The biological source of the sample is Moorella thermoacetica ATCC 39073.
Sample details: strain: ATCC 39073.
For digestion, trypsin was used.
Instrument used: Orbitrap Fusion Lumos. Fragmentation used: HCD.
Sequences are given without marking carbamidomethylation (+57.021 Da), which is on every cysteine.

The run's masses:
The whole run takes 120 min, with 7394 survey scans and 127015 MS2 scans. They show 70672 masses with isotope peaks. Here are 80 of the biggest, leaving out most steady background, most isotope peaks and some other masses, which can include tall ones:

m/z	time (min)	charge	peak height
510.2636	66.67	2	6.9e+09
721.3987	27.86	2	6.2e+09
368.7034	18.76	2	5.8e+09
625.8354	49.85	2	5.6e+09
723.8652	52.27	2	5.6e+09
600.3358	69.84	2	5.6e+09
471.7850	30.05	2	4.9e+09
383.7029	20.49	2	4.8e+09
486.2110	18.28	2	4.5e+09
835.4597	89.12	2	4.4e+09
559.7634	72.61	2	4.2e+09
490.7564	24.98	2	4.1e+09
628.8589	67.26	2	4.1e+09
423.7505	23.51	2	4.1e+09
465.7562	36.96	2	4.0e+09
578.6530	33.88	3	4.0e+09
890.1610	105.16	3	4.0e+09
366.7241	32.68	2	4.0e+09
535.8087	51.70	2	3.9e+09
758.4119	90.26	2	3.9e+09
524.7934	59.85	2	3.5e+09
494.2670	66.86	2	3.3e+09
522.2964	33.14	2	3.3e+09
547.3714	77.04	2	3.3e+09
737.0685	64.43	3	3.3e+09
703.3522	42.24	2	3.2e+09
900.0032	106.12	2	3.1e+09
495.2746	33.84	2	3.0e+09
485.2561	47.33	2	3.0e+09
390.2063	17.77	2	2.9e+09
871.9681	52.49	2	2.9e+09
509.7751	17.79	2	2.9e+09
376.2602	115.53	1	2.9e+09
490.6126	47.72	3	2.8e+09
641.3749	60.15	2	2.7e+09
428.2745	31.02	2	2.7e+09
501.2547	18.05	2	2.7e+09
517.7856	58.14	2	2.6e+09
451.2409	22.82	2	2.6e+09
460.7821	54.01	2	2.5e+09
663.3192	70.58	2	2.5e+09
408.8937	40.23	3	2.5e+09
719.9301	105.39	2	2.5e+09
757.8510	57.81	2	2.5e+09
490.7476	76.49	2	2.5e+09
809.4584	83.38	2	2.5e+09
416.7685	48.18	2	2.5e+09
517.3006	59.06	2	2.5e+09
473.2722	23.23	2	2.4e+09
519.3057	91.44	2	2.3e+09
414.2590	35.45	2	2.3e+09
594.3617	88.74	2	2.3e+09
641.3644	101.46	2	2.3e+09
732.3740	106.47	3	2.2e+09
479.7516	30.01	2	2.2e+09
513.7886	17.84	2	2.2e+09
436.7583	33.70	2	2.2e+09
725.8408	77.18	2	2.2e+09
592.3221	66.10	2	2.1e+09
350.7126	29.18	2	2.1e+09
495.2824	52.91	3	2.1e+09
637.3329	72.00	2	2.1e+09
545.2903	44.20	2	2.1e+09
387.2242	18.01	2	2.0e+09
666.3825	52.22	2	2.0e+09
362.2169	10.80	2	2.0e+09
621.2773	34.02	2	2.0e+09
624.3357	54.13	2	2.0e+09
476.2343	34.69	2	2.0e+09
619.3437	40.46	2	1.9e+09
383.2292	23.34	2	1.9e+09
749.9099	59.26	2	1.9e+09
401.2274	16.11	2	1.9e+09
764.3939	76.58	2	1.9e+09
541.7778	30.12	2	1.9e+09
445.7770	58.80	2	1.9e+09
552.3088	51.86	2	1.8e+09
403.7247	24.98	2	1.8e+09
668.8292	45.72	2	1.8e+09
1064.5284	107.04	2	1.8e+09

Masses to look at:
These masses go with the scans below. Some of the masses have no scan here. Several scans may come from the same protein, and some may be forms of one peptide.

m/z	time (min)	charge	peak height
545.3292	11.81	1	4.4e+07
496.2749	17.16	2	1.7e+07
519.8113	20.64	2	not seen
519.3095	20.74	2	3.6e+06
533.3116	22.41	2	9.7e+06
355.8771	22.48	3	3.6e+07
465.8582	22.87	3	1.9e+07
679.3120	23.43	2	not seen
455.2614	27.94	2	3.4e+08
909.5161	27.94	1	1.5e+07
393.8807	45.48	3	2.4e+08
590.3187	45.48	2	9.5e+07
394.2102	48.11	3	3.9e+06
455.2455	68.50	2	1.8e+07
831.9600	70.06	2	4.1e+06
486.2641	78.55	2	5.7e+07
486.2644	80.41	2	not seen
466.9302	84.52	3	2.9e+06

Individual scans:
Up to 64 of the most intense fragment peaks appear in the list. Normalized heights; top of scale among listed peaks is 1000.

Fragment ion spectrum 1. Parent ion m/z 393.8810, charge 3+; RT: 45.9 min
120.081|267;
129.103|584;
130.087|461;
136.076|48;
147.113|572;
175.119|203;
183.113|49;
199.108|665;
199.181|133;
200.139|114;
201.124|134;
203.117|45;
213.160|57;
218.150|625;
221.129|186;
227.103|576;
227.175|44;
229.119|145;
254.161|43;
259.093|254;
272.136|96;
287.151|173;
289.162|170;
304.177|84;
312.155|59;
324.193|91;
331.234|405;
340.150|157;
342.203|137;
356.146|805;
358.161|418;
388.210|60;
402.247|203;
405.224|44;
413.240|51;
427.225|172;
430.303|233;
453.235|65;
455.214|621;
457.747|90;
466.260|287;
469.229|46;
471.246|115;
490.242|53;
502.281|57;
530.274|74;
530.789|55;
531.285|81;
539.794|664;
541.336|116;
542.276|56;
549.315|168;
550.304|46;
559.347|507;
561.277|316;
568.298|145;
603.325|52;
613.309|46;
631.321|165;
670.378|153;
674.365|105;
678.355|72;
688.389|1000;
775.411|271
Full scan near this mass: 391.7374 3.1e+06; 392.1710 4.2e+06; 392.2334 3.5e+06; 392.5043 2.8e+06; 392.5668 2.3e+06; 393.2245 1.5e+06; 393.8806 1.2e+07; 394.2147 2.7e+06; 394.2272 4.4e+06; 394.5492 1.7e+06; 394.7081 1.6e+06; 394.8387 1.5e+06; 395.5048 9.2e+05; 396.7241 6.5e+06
Ranked matches: {"TFRPEFLNR": "99%"}
Labelled peaks:
mz,ion
175.12,y1+
289.16,y2+
402.25,y3+
549.32,y4+
678.36,y5+
775.41,y6+
388.21,y6++
466.26,y7++
539.79,y8++
405.22,b3+
203.12,b3++
502.28,b4+
631.32,b5+
272.14,y2-NH3+
457.75,y7-NH3++
530.79,y8-H2O++
531.29,y8-NH3++
613.31,b5-H2O+
221.13,a2+
603.33,a5+
530.27,internal-FRPE
120.08,imm(F)

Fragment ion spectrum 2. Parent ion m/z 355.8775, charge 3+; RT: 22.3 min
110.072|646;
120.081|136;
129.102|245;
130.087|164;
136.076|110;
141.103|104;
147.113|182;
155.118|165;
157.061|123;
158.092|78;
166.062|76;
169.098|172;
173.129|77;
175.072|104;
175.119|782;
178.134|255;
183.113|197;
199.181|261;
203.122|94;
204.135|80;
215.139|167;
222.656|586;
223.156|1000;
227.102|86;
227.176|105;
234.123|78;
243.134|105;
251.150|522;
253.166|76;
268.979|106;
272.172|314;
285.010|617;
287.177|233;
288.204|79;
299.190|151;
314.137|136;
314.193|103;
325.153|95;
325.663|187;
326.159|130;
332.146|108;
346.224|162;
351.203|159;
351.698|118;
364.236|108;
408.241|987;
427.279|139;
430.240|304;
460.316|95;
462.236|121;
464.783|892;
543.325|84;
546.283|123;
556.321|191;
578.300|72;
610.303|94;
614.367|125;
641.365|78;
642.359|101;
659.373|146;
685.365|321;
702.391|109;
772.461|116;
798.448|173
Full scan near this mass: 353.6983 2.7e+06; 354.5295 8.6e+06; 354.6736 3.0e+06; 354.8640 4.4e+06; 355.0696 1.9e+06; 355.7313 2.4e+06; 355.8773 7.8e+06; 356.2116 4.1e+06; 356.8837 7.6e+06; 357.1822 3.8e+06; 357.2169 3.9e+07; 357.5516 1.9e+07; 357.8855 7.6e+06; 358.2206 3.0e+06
Ranked matches: {"HILEELRR": "99%"}
Labelled peaks:
mz,ion
175.12,y1+
222.66,y3++
287.18,y4++
702.39,y5+
351.70,y5++
408.24,y6++
464.78,y7++
251.15,b2+
364.24,b3+
158.09,y1-NH3+
314.19,y2-NH3+
427.28,y3-NH3+
556.32,y4-NH3+
685.37,y5-NH3+
798.45,y6-NH3+
346.22,b3-H2O+
223.16,a2+
199.18,internal-IL-CO
215.14,internal-LE-CO
227.18,internal-IL
243.13,internal-LE
110.07,imm(H)

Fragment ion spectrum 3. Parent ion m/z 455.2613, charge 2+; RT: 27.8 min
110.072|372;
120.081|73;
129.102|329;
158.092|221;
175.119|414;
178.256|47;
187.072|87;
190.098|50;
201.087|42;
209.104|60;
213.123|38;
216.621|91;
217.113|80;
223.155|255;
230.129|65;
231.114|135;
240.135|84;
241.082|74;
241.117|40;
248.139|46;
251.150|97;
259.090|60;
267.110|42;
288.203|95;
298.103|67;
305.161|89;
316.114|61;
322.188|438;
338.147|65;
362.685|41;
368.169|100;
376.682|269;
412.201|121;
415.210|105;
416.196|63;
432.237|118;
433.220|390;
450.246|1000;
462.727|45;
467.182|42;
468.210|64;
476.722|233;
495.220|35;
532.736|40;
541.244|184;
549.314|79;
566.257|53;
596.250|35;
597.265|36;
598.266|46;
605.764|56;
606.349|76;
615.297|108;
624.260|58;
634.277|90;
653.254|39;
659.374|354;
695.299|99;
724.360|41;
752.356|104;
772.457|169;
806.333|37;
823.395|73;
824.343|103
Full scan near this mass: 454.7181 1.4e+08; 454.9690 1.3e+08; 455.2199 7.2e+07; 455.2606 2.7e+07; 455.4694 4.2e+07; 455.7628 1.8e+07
Ranked matches: {"HILEELR": "98%"}
Labelled peaks:
mz,ion
175.12,y1+
288.20,y2+
659.37,y5+
772.46,y6+
251.15,b2+
158.09,y1-NH3+
223.16,a2+
110.07,imm(H)

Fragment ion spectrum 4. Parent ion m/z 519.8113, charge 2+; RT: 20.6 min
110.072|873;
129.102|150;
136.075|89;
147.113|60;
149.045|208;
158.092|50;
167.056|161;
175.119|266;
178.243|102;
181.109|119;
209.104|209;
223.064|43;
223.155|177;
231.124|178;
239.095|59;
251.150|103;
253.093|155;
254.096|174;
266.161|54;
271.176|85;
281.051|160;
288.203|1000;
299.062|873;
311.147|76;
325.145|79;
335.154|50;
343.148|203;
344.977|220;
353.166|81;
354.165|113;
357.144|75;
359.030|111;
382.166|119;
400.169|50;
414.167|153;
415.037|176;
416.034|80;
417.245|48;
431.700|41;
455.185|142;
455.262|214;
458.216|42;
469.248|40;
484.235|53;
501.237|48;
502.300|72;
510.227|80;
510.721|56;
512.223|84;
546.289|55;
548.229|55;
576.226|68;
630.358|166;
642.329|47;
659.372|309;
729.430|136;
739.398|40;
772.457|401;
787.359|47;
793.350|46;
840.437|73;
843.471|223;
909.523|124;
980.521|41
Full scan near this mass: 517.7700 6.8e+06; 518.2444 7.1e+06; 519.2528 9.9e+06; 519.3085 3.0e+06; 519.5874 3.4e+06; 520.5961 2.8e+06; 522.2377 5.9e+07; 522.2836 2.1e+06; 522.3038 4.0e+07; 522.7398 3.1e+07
Ranked matches: {"KHILEELR at M+1": "99%"}
Labelled peaks:
mz,ion
175.12,y1+
288.20,y2+
417.25,y3+
546.29,y4+
659.37,y5+
772.46,y6+
909.52,y7+
455.26,y7++
266.16,b2+
158.09,y1-NH3+
271.18,y2-NH3+
110.07,imm(H)

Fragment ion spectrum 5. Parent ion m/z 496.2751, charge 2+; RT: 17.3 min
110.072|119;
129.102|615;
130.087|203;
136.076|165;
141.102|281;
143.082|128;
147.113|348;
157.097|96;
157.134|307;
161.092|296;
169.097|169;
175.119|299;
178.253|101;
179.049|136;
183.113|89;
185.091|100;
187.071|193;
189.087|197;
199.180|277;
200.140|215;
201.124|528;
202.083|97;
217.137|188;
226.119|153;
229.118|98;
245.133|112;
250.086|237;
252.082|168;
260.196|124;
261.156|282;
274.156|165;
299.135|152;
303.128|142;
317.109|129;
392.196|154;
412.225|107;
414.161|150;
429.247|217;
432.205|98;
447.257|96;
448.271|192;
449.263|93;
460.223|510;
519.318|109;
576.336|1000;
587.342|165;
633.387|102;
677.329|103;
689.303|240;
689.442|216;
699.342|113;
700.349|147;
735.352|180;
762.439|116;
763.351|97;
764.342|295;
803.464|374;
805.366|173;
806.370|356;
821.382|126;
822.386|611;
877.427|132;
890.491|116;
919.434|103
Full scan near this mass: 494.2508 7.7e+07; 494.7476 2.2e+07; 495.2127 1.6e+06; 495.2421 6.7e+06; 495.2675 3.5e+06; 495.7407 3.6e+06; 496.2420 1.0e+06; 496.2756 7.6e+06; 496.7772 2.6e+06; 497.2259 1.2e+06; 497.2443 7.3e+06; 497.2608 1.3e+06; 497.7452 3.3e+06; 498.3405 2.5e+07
Ranked matches: {"TSNIGASTIK": "99%"}
Labelled peaks:
mz,ion
147.11,y1+
260.20,y2+
448.27,y4+
519.32,y5+
576.34,y6+
803.46,y8+
890.49,y9+
189.09,b2+
303.13,b3+
129.10,y1-H2O+
130.09,y1-NH3+
161.09,a2+

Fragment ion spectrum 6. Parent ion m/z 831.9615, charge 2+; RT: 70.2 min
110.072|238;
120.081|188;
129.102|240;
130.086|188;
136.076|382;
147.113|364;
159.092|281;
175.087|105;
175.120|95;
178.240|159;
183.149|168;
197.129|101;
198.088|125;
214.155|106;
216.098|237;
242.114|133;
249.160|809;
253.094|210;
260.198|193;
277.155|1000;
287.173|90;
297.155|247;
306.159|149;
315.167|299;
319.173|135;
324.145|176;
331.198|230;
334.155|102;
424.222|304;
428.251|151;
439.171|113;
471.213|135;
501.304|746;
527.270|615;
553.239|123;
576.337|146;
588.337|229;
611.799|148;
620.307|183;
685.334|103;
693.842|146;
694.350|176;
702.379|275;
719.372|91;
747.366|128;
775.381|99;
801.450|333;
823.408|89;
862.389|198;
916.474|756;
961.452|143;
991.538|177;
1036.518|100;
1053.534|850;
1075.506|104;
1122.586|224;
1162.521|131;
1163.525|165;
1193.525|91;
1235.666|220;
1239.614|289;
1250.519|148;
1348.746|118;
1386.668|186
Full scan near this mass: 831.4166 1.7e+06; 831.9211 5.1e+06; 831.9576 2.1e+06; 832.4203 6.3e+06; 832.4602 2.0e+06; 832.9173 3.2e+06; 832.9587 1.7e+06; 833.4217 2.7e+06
Against scan 5, the neutral mass is about 671.37 Da heavier. The peaks in common include scan 5's y1+, y2+ and y6+.
Ranked matches: {"NTVIIMTSNIGASTIK": "99%"}
Labelled peaks:
mz,ion
147.11,y1+
260.20,y2+
576.34,y6+
991.54,y10+
1122.59,y11+
1235.67,y12+
1348.75,y13+
216.10,b2+
315.17,b3+
428.25,b4+
129.10,y1-H2O+
130.09,y1-NH3+
501.30,y5-H2O+
198.09,b2-H2O+
297.16,b3-H2O+
287.17,a3+
Likely also present: LYFWHDVNSPGSLK (2+), giving b2+ 277.16, b3+ 424.22, y6+ 588.34, y7+ 702.38, b5+ 747.37, y8+ 801.45, b6+ 862.39, y9+ 916.47, y10+ 1053.53, b8+ 1075.51, y11+ 1239.61

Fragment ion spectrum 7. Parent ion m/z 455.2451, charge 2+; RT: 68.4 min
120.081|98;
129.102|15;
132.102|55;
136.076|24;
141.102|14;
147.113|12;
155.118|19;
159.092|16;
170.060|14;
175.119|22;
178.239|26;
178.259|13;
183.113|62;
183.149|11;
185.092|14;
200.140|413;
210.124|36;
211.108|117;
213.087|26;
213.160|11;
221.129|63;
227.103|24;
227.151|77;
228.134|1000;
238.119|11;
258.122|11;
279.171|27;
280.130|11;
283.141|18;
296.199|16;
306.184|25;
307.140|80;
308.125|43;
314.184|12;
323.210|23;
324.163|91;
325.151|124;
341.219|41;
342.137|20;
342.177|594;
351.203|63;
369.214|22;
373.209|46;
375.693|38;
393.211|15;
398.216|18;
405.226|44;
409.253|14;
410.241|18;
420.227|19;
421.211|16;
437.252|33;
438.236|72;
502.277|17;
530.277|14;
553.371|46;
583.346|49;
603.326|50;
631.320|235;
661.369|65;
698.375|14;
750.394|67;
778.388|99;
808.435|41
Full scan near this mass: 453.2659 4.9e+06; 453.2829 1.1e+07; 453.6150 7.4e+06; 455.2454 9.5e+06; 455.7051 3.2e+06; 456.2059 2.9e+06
Compared with scan 1, the neutral mass is about 270.15 Da lighter. The peaks in common include that scan's b3+, b4+ and b5+. Moved by the same mass: that scan's y3+ to 132.10 (y1+ here), y4+ to 279.17 (y2+ here).
Ranked matches: {"TFRPEFL": "98%"}
Labelled peaks:
mz,ion
132.10,y1+
279.17,y2+
661.37,y5+
808.44,y6+
405.23,b3+
502.28,b4+
631.32,b5+
778.39,b6+
221.13,a2+
603.33,a5+
750.39,a6+
120.08,imm(F)

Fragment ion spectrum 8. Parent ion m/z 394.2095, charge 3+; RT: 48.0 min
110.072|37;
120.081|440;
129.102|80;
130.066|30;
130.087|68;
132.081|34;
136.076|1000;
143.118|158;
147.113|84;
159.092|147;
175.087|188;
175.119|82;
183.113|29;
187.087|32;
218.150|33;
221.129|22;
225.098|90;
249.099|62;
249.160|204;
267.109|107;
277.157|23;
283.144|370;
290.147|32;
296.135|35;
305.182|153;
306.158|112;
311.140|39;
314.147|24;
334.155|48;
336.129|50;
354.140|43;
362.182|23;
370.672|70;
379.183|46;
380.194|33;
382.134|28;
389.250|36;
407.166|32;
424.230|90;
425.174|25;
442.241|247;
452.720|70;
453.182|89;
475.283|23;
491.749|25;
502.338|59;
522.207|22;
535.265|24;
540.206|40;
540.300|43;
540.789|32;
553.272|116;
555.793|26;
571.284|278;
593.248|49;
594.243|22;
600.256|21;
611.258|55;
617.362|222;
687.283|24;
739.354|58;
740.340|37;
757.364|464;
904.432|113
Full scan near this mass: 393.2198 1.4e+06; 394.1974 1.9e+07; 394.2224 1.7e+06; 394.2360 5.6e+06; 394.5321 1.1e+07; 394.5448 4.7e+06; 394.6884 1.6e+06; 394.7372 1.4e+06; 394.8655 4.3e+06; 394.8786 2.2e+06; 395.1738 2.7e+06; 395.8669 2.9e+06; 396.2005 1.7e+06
Ranked matches: no confident match

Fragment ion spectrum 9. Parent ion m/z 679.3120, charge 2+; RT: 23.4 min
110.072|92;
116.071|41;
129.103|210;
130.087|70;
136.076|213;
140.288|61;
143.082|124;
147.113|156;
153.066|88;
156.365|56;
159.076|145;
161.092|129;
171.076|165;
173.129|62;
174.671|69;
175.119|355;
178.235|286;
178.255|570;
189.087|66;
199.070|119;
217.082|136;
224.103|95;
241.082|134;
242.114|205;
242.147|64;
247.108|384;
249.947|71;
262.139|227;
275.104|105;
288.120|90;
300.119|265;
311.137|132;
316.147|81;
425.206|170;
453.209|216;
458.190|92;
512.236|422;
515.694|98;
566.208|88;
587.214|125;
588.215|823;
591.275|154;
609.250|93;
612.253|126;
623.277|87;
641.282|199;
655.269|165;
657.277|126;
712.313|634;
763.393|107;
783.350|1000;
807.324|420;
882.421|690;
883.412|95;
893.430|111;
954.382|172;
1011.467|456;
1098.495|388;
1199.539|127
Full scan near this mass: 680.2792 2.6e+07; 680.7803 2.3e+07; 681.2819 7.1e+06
Ranked matches: {"ASTSEVAAESYDK": "99%"}
Labelled peaks:
mz,ion
147.11,y1+
262.14,y2+
425.21,y3+
512.24,y4+
641.28,y5+
712.31,y6+
783.35,y7+
882.42,y8+
1011.47,y9+
1098.50,y10+
1199.54,y11+
159.08,b2+
129.10,y1-H2O+
130.09,y1-NH3+
623.28,y5-H2O+
591.28,y11-H2O++
242.11,b3-H2O+
458.19,b5-H2O+
143.08,internal-AA
161.09,internal-ST-CO
171.08,internal-ST-H2O
189.09,internal-ST
199.07,internal-SE-H2O
217.08,internal-SE
288.12,internal-AES
136.08,imm(Y)

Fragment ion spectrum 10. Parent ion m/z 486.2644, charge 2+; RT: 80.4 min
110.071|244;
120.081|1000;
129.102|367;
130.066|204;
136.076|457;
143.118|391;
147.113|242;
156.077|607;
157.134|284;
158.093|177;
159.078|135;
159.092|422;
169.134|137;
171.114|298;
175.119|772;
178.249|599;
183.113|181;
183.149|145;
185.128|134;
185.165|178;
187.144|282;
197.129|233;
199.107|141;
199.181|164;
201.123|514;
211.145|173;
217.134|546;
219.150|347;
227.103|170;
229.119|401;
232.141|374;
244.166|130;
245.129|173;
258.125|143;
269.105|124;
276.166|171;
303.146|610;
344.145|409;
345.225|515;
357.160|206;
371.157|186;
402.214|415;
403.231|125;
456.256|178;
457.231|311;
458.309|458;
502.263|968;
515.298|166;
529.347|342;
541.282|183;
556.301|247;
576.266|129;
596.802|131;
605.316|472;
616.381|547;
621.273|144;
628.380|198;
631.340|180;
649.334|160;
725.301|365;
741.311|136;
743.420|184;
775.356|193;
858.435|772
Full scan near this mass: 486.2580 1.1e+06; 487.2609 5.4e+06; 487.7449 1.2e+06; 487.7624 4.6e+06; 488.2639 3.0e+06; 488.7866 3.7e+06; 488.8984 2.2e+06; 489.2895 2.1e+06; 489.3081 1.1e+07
Ranked matches: {"IDDLIVFH": "99%"}
Labelled peaks:
mz,ion
156.08,y1+
303.15,y2+
402.21,y3+
515.30,y4+
628.38,y5+
858.44,y7+
229.12,b2+
344.15,b3+
457.23,b4+
201.12,a2+
110.07,imm(H)
120.08,imm(F)

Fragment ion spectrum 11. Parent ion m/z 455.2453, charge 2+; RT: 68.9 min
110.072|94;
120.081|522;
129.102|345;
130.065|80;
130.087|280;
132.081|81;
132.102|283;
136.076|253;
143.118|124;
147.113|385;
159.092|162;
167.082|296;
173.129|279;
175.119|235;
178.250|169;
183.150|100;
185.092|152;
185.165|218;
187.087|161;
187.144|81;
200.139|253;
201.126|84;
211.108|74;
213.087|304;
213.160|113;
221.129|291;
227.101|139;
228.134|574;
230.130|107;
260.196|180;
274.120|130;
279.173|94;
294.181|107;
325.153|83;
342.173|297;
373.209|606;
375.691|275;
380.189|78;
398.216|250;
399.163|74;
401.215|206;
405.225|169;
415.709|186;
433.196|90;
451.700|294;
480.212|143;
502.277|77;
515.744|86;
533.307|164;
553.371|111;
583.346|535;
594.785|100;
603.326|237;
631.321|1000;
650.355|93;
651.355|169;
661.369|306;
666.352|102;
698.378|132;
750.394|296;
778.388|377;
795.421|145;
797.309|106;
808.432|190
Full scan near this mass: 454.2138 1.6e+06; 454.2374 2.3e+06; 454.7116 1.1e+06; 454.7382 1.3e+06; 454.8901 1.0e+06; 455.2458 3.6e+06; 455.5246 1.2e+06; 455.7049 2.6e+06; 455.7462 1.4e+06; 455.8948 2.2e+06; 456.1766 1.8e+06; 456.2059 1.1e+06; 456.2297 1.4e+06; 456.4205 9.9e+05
Same precursor as scan 7 and at about the same time. Recurring here: that scan's b3+, b4+, b5+, b6+, y1+, y2+, y5+ and y6+.
Ranked matches: {"TFRPEFL": "98%"}
Labelled peaks:
mz,ion
132.10,y1+
279.17,y2+
661.37,y5+
808.43,y6+
405.23,b3+
502.28,b4+
631.32,b5+
778.39,b6+
221.13,a2+
603.33,a5+
750.39,a6+
120.08,imm(F)

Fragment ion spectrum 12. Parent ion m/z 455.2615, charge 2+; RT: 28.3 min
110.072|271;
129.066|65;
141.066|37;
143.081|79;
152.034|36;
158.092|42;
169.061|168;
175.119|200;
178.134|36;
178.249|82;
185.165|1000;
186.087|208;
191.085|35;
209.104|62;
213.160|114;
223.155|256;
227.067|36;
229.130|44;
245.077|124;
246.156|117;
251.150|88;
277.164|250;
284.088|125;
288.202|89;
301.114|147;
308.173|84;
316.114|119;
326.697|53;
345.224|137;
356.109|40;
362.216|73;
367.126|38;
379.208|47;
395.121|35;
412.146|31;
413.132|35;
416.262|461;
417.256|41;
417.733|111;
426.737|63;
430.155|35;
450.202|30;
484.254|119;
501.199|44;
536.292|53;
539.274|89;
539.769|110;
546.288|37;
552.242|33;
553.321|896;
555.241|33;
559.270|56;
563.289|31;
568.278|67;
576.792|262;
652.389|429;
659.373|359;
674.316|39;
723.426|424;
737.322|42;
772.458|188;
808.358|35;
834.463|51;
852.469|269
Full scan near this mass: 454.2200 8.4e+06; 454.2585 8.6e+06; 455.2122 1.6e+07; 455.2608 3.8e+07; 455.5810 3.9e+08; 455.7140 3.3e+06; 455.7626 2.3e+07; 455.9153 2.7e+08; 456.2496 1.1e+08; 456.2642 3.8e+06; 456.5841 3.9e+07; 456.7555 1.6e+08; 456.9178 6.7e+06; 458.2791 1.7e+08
Same precursor as scan 3 and at about the same time. Recurring here: scan 3's b2+, y1+, y2+, y5+ and y6+.
Ranked matches: {"HILEELR": "98%"}
Labelled peaks:
mz,ion
175.12,y1+
288.20,y2+
546.29,y4+
659.37,y5+
772.46,y6+
251.15,b2+
158.09,y1-NH3+
223.16,a2+
110.07,imm(H)
Likely also present: VIGQDEAVHAVAR (3+), giving b2+ 213.16, y2+ 246.16, y3+ 345.22, y4+ 416.26, y5+ 553.32, y6+ 652.39, y7+ 723.43, y8+ 852.47

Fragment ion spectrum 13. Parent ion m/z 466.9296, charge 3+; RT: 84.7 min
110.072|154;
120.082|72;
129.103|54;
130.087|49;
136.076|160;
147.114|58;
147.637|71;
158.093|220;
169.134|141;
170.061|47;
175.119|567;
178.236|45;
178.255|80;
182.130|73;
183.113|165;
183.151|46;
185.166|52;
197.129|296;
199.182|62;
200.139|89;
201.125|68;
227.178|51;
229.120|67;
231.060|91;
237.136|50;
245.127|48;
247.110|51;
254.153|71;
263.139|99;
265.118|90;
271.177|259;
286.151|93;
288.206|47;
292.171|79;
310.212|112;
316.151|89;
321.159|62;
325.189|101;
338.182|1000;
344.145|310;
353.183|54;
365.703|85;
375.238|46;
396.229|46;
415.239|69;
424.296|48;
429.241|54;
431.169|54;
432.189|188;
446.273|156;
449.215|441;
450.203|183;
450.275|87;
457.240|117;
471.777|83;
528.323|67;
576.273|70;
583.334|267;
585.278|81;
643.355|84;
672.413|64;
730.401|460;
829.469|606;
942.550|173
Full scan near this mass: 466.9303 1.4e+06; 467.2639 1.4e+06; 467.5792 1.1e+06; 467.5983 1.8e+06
Against scan 10, the neutral mass is about 427.25 Da heavier. The peaks in common include that scan's b2+ and b3+. Shifted by that mass: that scan's y1+ to 583.33 (y5+ here), y2+ to 730.40 (y6+ here), y3+ to 829.47 (y7+ here), y4+ to 942.55 (y8+ here).
Ranked matches: {"IDDLIVFHALSR": "99%"}
Labelled peaks:
mz,ion
175.12,y1+
375.24,y3+
446.27,y4+
583.33,y5+
292.17,y5++
730.40,y6+
365.70,y6++
829.47,y7+
415.24,y7++
942.55,y8+
471.78,y8++
528.32,y9++
643.36,y11++
229.12,b2+
344.15,b3+
158.09,y1-NH3+
245.13,y2-NH3+
429.24,y4-NH3+
201.13,a2+
316.15,a3+
199.18,internal-LI-CO
227.18,internal-LI
231.06,internal-DD
110.07,imm(H)
120.08,imm(F)

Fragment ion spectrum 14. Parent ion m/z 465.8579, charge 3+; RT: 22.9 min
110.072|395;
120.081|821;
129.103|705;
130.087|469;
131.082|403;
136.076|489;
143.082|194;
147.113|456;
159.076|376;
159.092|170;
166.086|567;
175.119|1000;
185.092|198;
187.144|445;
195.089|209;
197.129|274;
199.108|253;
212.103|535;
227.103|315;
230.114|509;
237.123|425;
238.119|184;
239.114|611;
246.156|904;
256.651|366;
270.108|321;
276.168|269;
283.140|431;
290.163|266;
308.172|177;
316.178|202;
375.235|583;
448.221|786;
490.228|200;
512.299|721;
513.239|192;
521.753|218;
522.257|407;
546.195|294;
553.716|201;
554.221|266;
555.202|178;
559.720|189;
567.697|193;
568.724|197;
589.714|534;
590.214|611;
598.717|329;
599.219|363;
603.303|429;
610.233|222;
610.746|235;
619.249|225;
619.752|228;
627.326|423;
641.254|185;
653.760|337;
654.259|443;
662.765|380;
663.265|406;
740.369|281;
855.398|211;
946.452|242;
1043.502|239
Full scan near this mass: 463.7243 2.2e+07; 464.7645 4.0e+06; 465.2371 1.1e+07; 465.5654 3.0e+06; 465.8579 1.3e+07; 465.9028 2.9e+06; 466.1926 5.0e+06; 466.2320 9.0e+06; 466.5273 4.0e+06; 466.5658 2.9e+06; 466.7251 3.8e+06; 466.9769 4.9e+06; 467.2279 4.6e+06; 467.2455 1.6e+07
Ranked matches: {"ASTSEVAAESYDK with a calcium ion in place of two protons (+37.947 Da); the site is not settled": "40%"}
Labelled peaks:
mz,ion
147.11,y1+
568.72,y10++
619.25,y11++
662.77,y12++
159.08,b2+
129.10,y1-H2O+
130.09,y1-NH3+
559.72,y10-H2O++
653.76,y12-H2O++
131.08,a2+
136.08,imm(Y)
619.75,y11++ M+1
654.26,y12-H2O++ M+1
663.27,y12++ M+1

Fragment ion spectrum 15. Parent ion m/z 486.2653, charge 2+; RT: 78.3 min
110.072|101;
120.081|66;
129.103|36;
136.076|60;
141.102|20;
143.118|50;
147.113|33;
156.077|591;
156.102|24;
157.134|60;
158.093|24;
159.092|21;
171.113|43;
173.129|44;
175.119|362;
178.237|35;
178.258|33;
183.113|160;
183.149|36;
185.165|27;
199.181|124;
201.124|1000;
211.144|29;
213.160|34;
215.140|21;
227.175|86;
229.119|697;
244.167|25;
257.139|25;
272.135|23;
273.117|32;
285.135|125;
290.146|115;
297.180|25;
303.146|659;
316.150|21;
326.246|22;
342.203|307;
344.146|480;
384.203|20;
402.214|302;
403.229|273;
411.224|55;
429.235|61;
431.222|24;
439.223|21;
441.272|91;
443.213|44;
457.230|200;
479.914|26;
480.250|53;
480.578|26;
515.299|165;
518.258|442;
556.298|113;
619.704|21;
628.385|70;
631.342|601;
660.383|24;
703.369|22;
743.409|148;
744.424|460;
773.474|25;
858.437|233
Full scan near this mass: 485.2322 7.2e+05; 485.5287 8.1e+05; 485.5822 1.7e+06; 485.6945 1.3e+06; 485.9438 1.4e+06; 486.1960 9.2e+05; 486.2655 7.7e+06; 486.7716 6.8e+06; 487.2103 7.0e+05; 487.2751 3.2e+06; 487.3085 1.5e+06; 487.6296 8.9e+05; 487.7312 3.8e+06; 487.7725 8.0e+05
The same precursor as scan 10, but 2 min earlier. Recurring here: that scan's b3+, b4+, y1+, y2+, y3+, y4+, y5+ and y7+.
Ranked matches: {"IDDLIVFH": "99%"}
Labelled peaks:
mz,ion
156.08,y1+
303.15,y2+
402.21,y3+
515.30,y4+
628.39,y5+
743.41,y6+
858.44,y7+
229.12,b2+
344.15,b3+
457.23,b4+
285.14,y2-H2O+
384.20,y3-H2O+
439.22,b4-H2O+
201.12,a2+
316.15,a3+
429.24,a4+
185.17,internal-IV-CO
199.18,internal-LI-CO
213.16,internal-IV
227.18,internal-LI
326.25,internal-LIV
342.20,internal-DLI
441.27,internal-DLIV
110.07,imm(H)
120.08,imm(F)

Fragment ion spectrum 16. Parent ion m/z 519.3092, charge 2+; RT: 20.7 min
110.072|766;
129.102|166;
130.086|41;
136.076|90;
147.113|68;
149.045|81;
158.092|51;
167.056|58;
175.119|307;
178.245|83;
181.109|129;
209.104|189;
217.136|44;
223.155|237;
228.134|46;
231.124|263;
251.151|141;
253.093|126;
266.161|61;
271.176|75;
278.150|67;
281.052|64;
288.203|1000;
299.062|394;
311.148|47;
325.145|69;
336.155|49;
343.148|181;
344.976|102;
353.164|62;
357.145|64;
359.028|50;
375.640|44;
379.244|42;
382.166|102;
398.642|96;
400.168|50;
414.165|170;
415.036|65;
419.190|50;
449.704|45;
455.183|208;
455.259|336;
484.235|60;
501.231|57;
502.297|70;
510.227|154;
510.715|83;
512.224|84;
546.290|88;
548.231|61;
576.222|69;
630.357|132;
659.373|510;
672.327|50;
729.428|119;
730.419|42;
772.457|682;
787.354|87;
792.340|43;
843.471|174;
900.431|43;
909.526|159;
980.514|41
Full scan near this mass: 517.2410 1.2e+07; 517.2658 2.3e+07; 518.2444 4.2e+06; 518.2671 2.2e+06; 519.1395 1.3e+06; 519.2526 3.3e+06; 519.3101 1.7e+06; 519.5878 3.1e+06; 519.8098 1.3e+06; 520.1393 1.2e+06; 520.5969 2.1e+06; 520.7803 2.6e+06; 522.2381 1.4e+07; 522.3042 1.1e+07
Against scan 12, the neutral mass is about 128.10 Da heavier. Recurring here: that scan's y1+, y2+, y4+, y5+ and y6+. Moved by the same mass: that scan's b2+ to 379.24 (b3+ here).
Ranked matches: {"KHILEELR": "99%"}
Labelled peaks:
mz,ion
175.12,y1+
288.20,y2+
546.29,y4+
659.37,y5+
772.46,y6+
909.53,y7+
455.26,y7++
266.16,b2+
379.24,b3+
158.09,y1-NH3+
271.18,y2-NH3+
223.16,internal-HI-CO
251.15,internal-HI
110.07,imm(H)
Likely also present: HAGM(ox)YHNVQVDIR (3+), giving b2+ 209.10, y4+ 502.30, b5+ 576.22, y5+ 630.36, y6+ 729.43, y7+ 843.47

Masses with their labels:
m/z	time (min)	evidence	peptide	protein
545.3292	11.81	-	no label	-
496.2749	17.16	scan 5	TSNIGASTIK	ATPases with chaperone activity, ATP-binding subunit (Q2RM39)
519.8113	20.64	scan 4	KHILEELR at M+1	ATPases with chaperone activity, ATP-binding subunit (Q2RM39)
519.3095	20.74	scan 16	KHILEELR	ATPases with chaperone activity, ATP-binding subunit (Q2RM39)
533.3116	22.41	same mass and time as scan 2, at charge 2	HILEELRR	ATPases with chaperone activity, ATP-binding subunit (Q2RM39)
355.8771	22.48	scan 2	HILEELRR	ATPases with chaperone activity, ATP-binding subunit (Q2RM39)
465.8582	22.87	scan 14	ASTSEVAAESYDK with a calcium ion in place of two protons (+37.947 Da) (unlocalised) (only a guess)	ATPases with chaperone activity, ATP-binding subunit (Q2RM39), if the peptide is right
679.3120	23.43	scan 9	ASTSEVAAESYDK	ATPases with chaperone activity, ATP-binding subunit (Q2RM39)
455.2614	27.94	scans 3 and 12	HILEELR	ATPases with chaperone activity, ATP-binding subunit (Q2RM39)
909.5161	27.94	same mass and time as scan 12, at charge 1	HILEELR	ATPases with chaperone activity, ATP-binding subunit (Q2RM39)
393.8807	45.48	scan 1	TFRPEFLNR	ATPases with chaperone activity, ATP-binding subunit (Q2RM39)
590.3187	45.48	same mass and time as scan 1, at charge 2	TFRPEFLNR	ATPases with chaperone activity, ATP-binding subunit (Q2RM39)
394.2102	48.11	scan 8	no label	-
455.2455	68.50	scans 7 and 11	TFRPEFL	ATPases with chaperone activity, ATP-binding subunit (Q2RM39)
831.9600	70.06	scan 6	NTVIIMTSNIGASTIK	ATPases with chaperone activity, ATP-binding subunit (Q2RM39)
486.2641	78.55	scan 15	IDDLIVFH	ATPases with chaperone activity, ATP-binding subunit (Q2RM39)
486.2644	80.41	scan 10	IDDLIVFH	ATPases with chaperone activity, ATP-binding subunit (Q2RM39)
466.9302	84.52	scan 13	IDDLIVFHALSR	ATPases with chaperone activity, ATP-binding subunit (Q2RM39)

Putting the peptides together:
- Scans 1, 2, 3, 4, 5, 6, 7, 9, 10, 11, 12, 13, 15 and 16: 10 peptides of ATPases with chaperone activity, ATP-binding subunit (Moth_0162, Q2RM39). These scans cover residues 682-697, 705-717 and 720-749 of its 840 residues. Scan 14 may belong here too.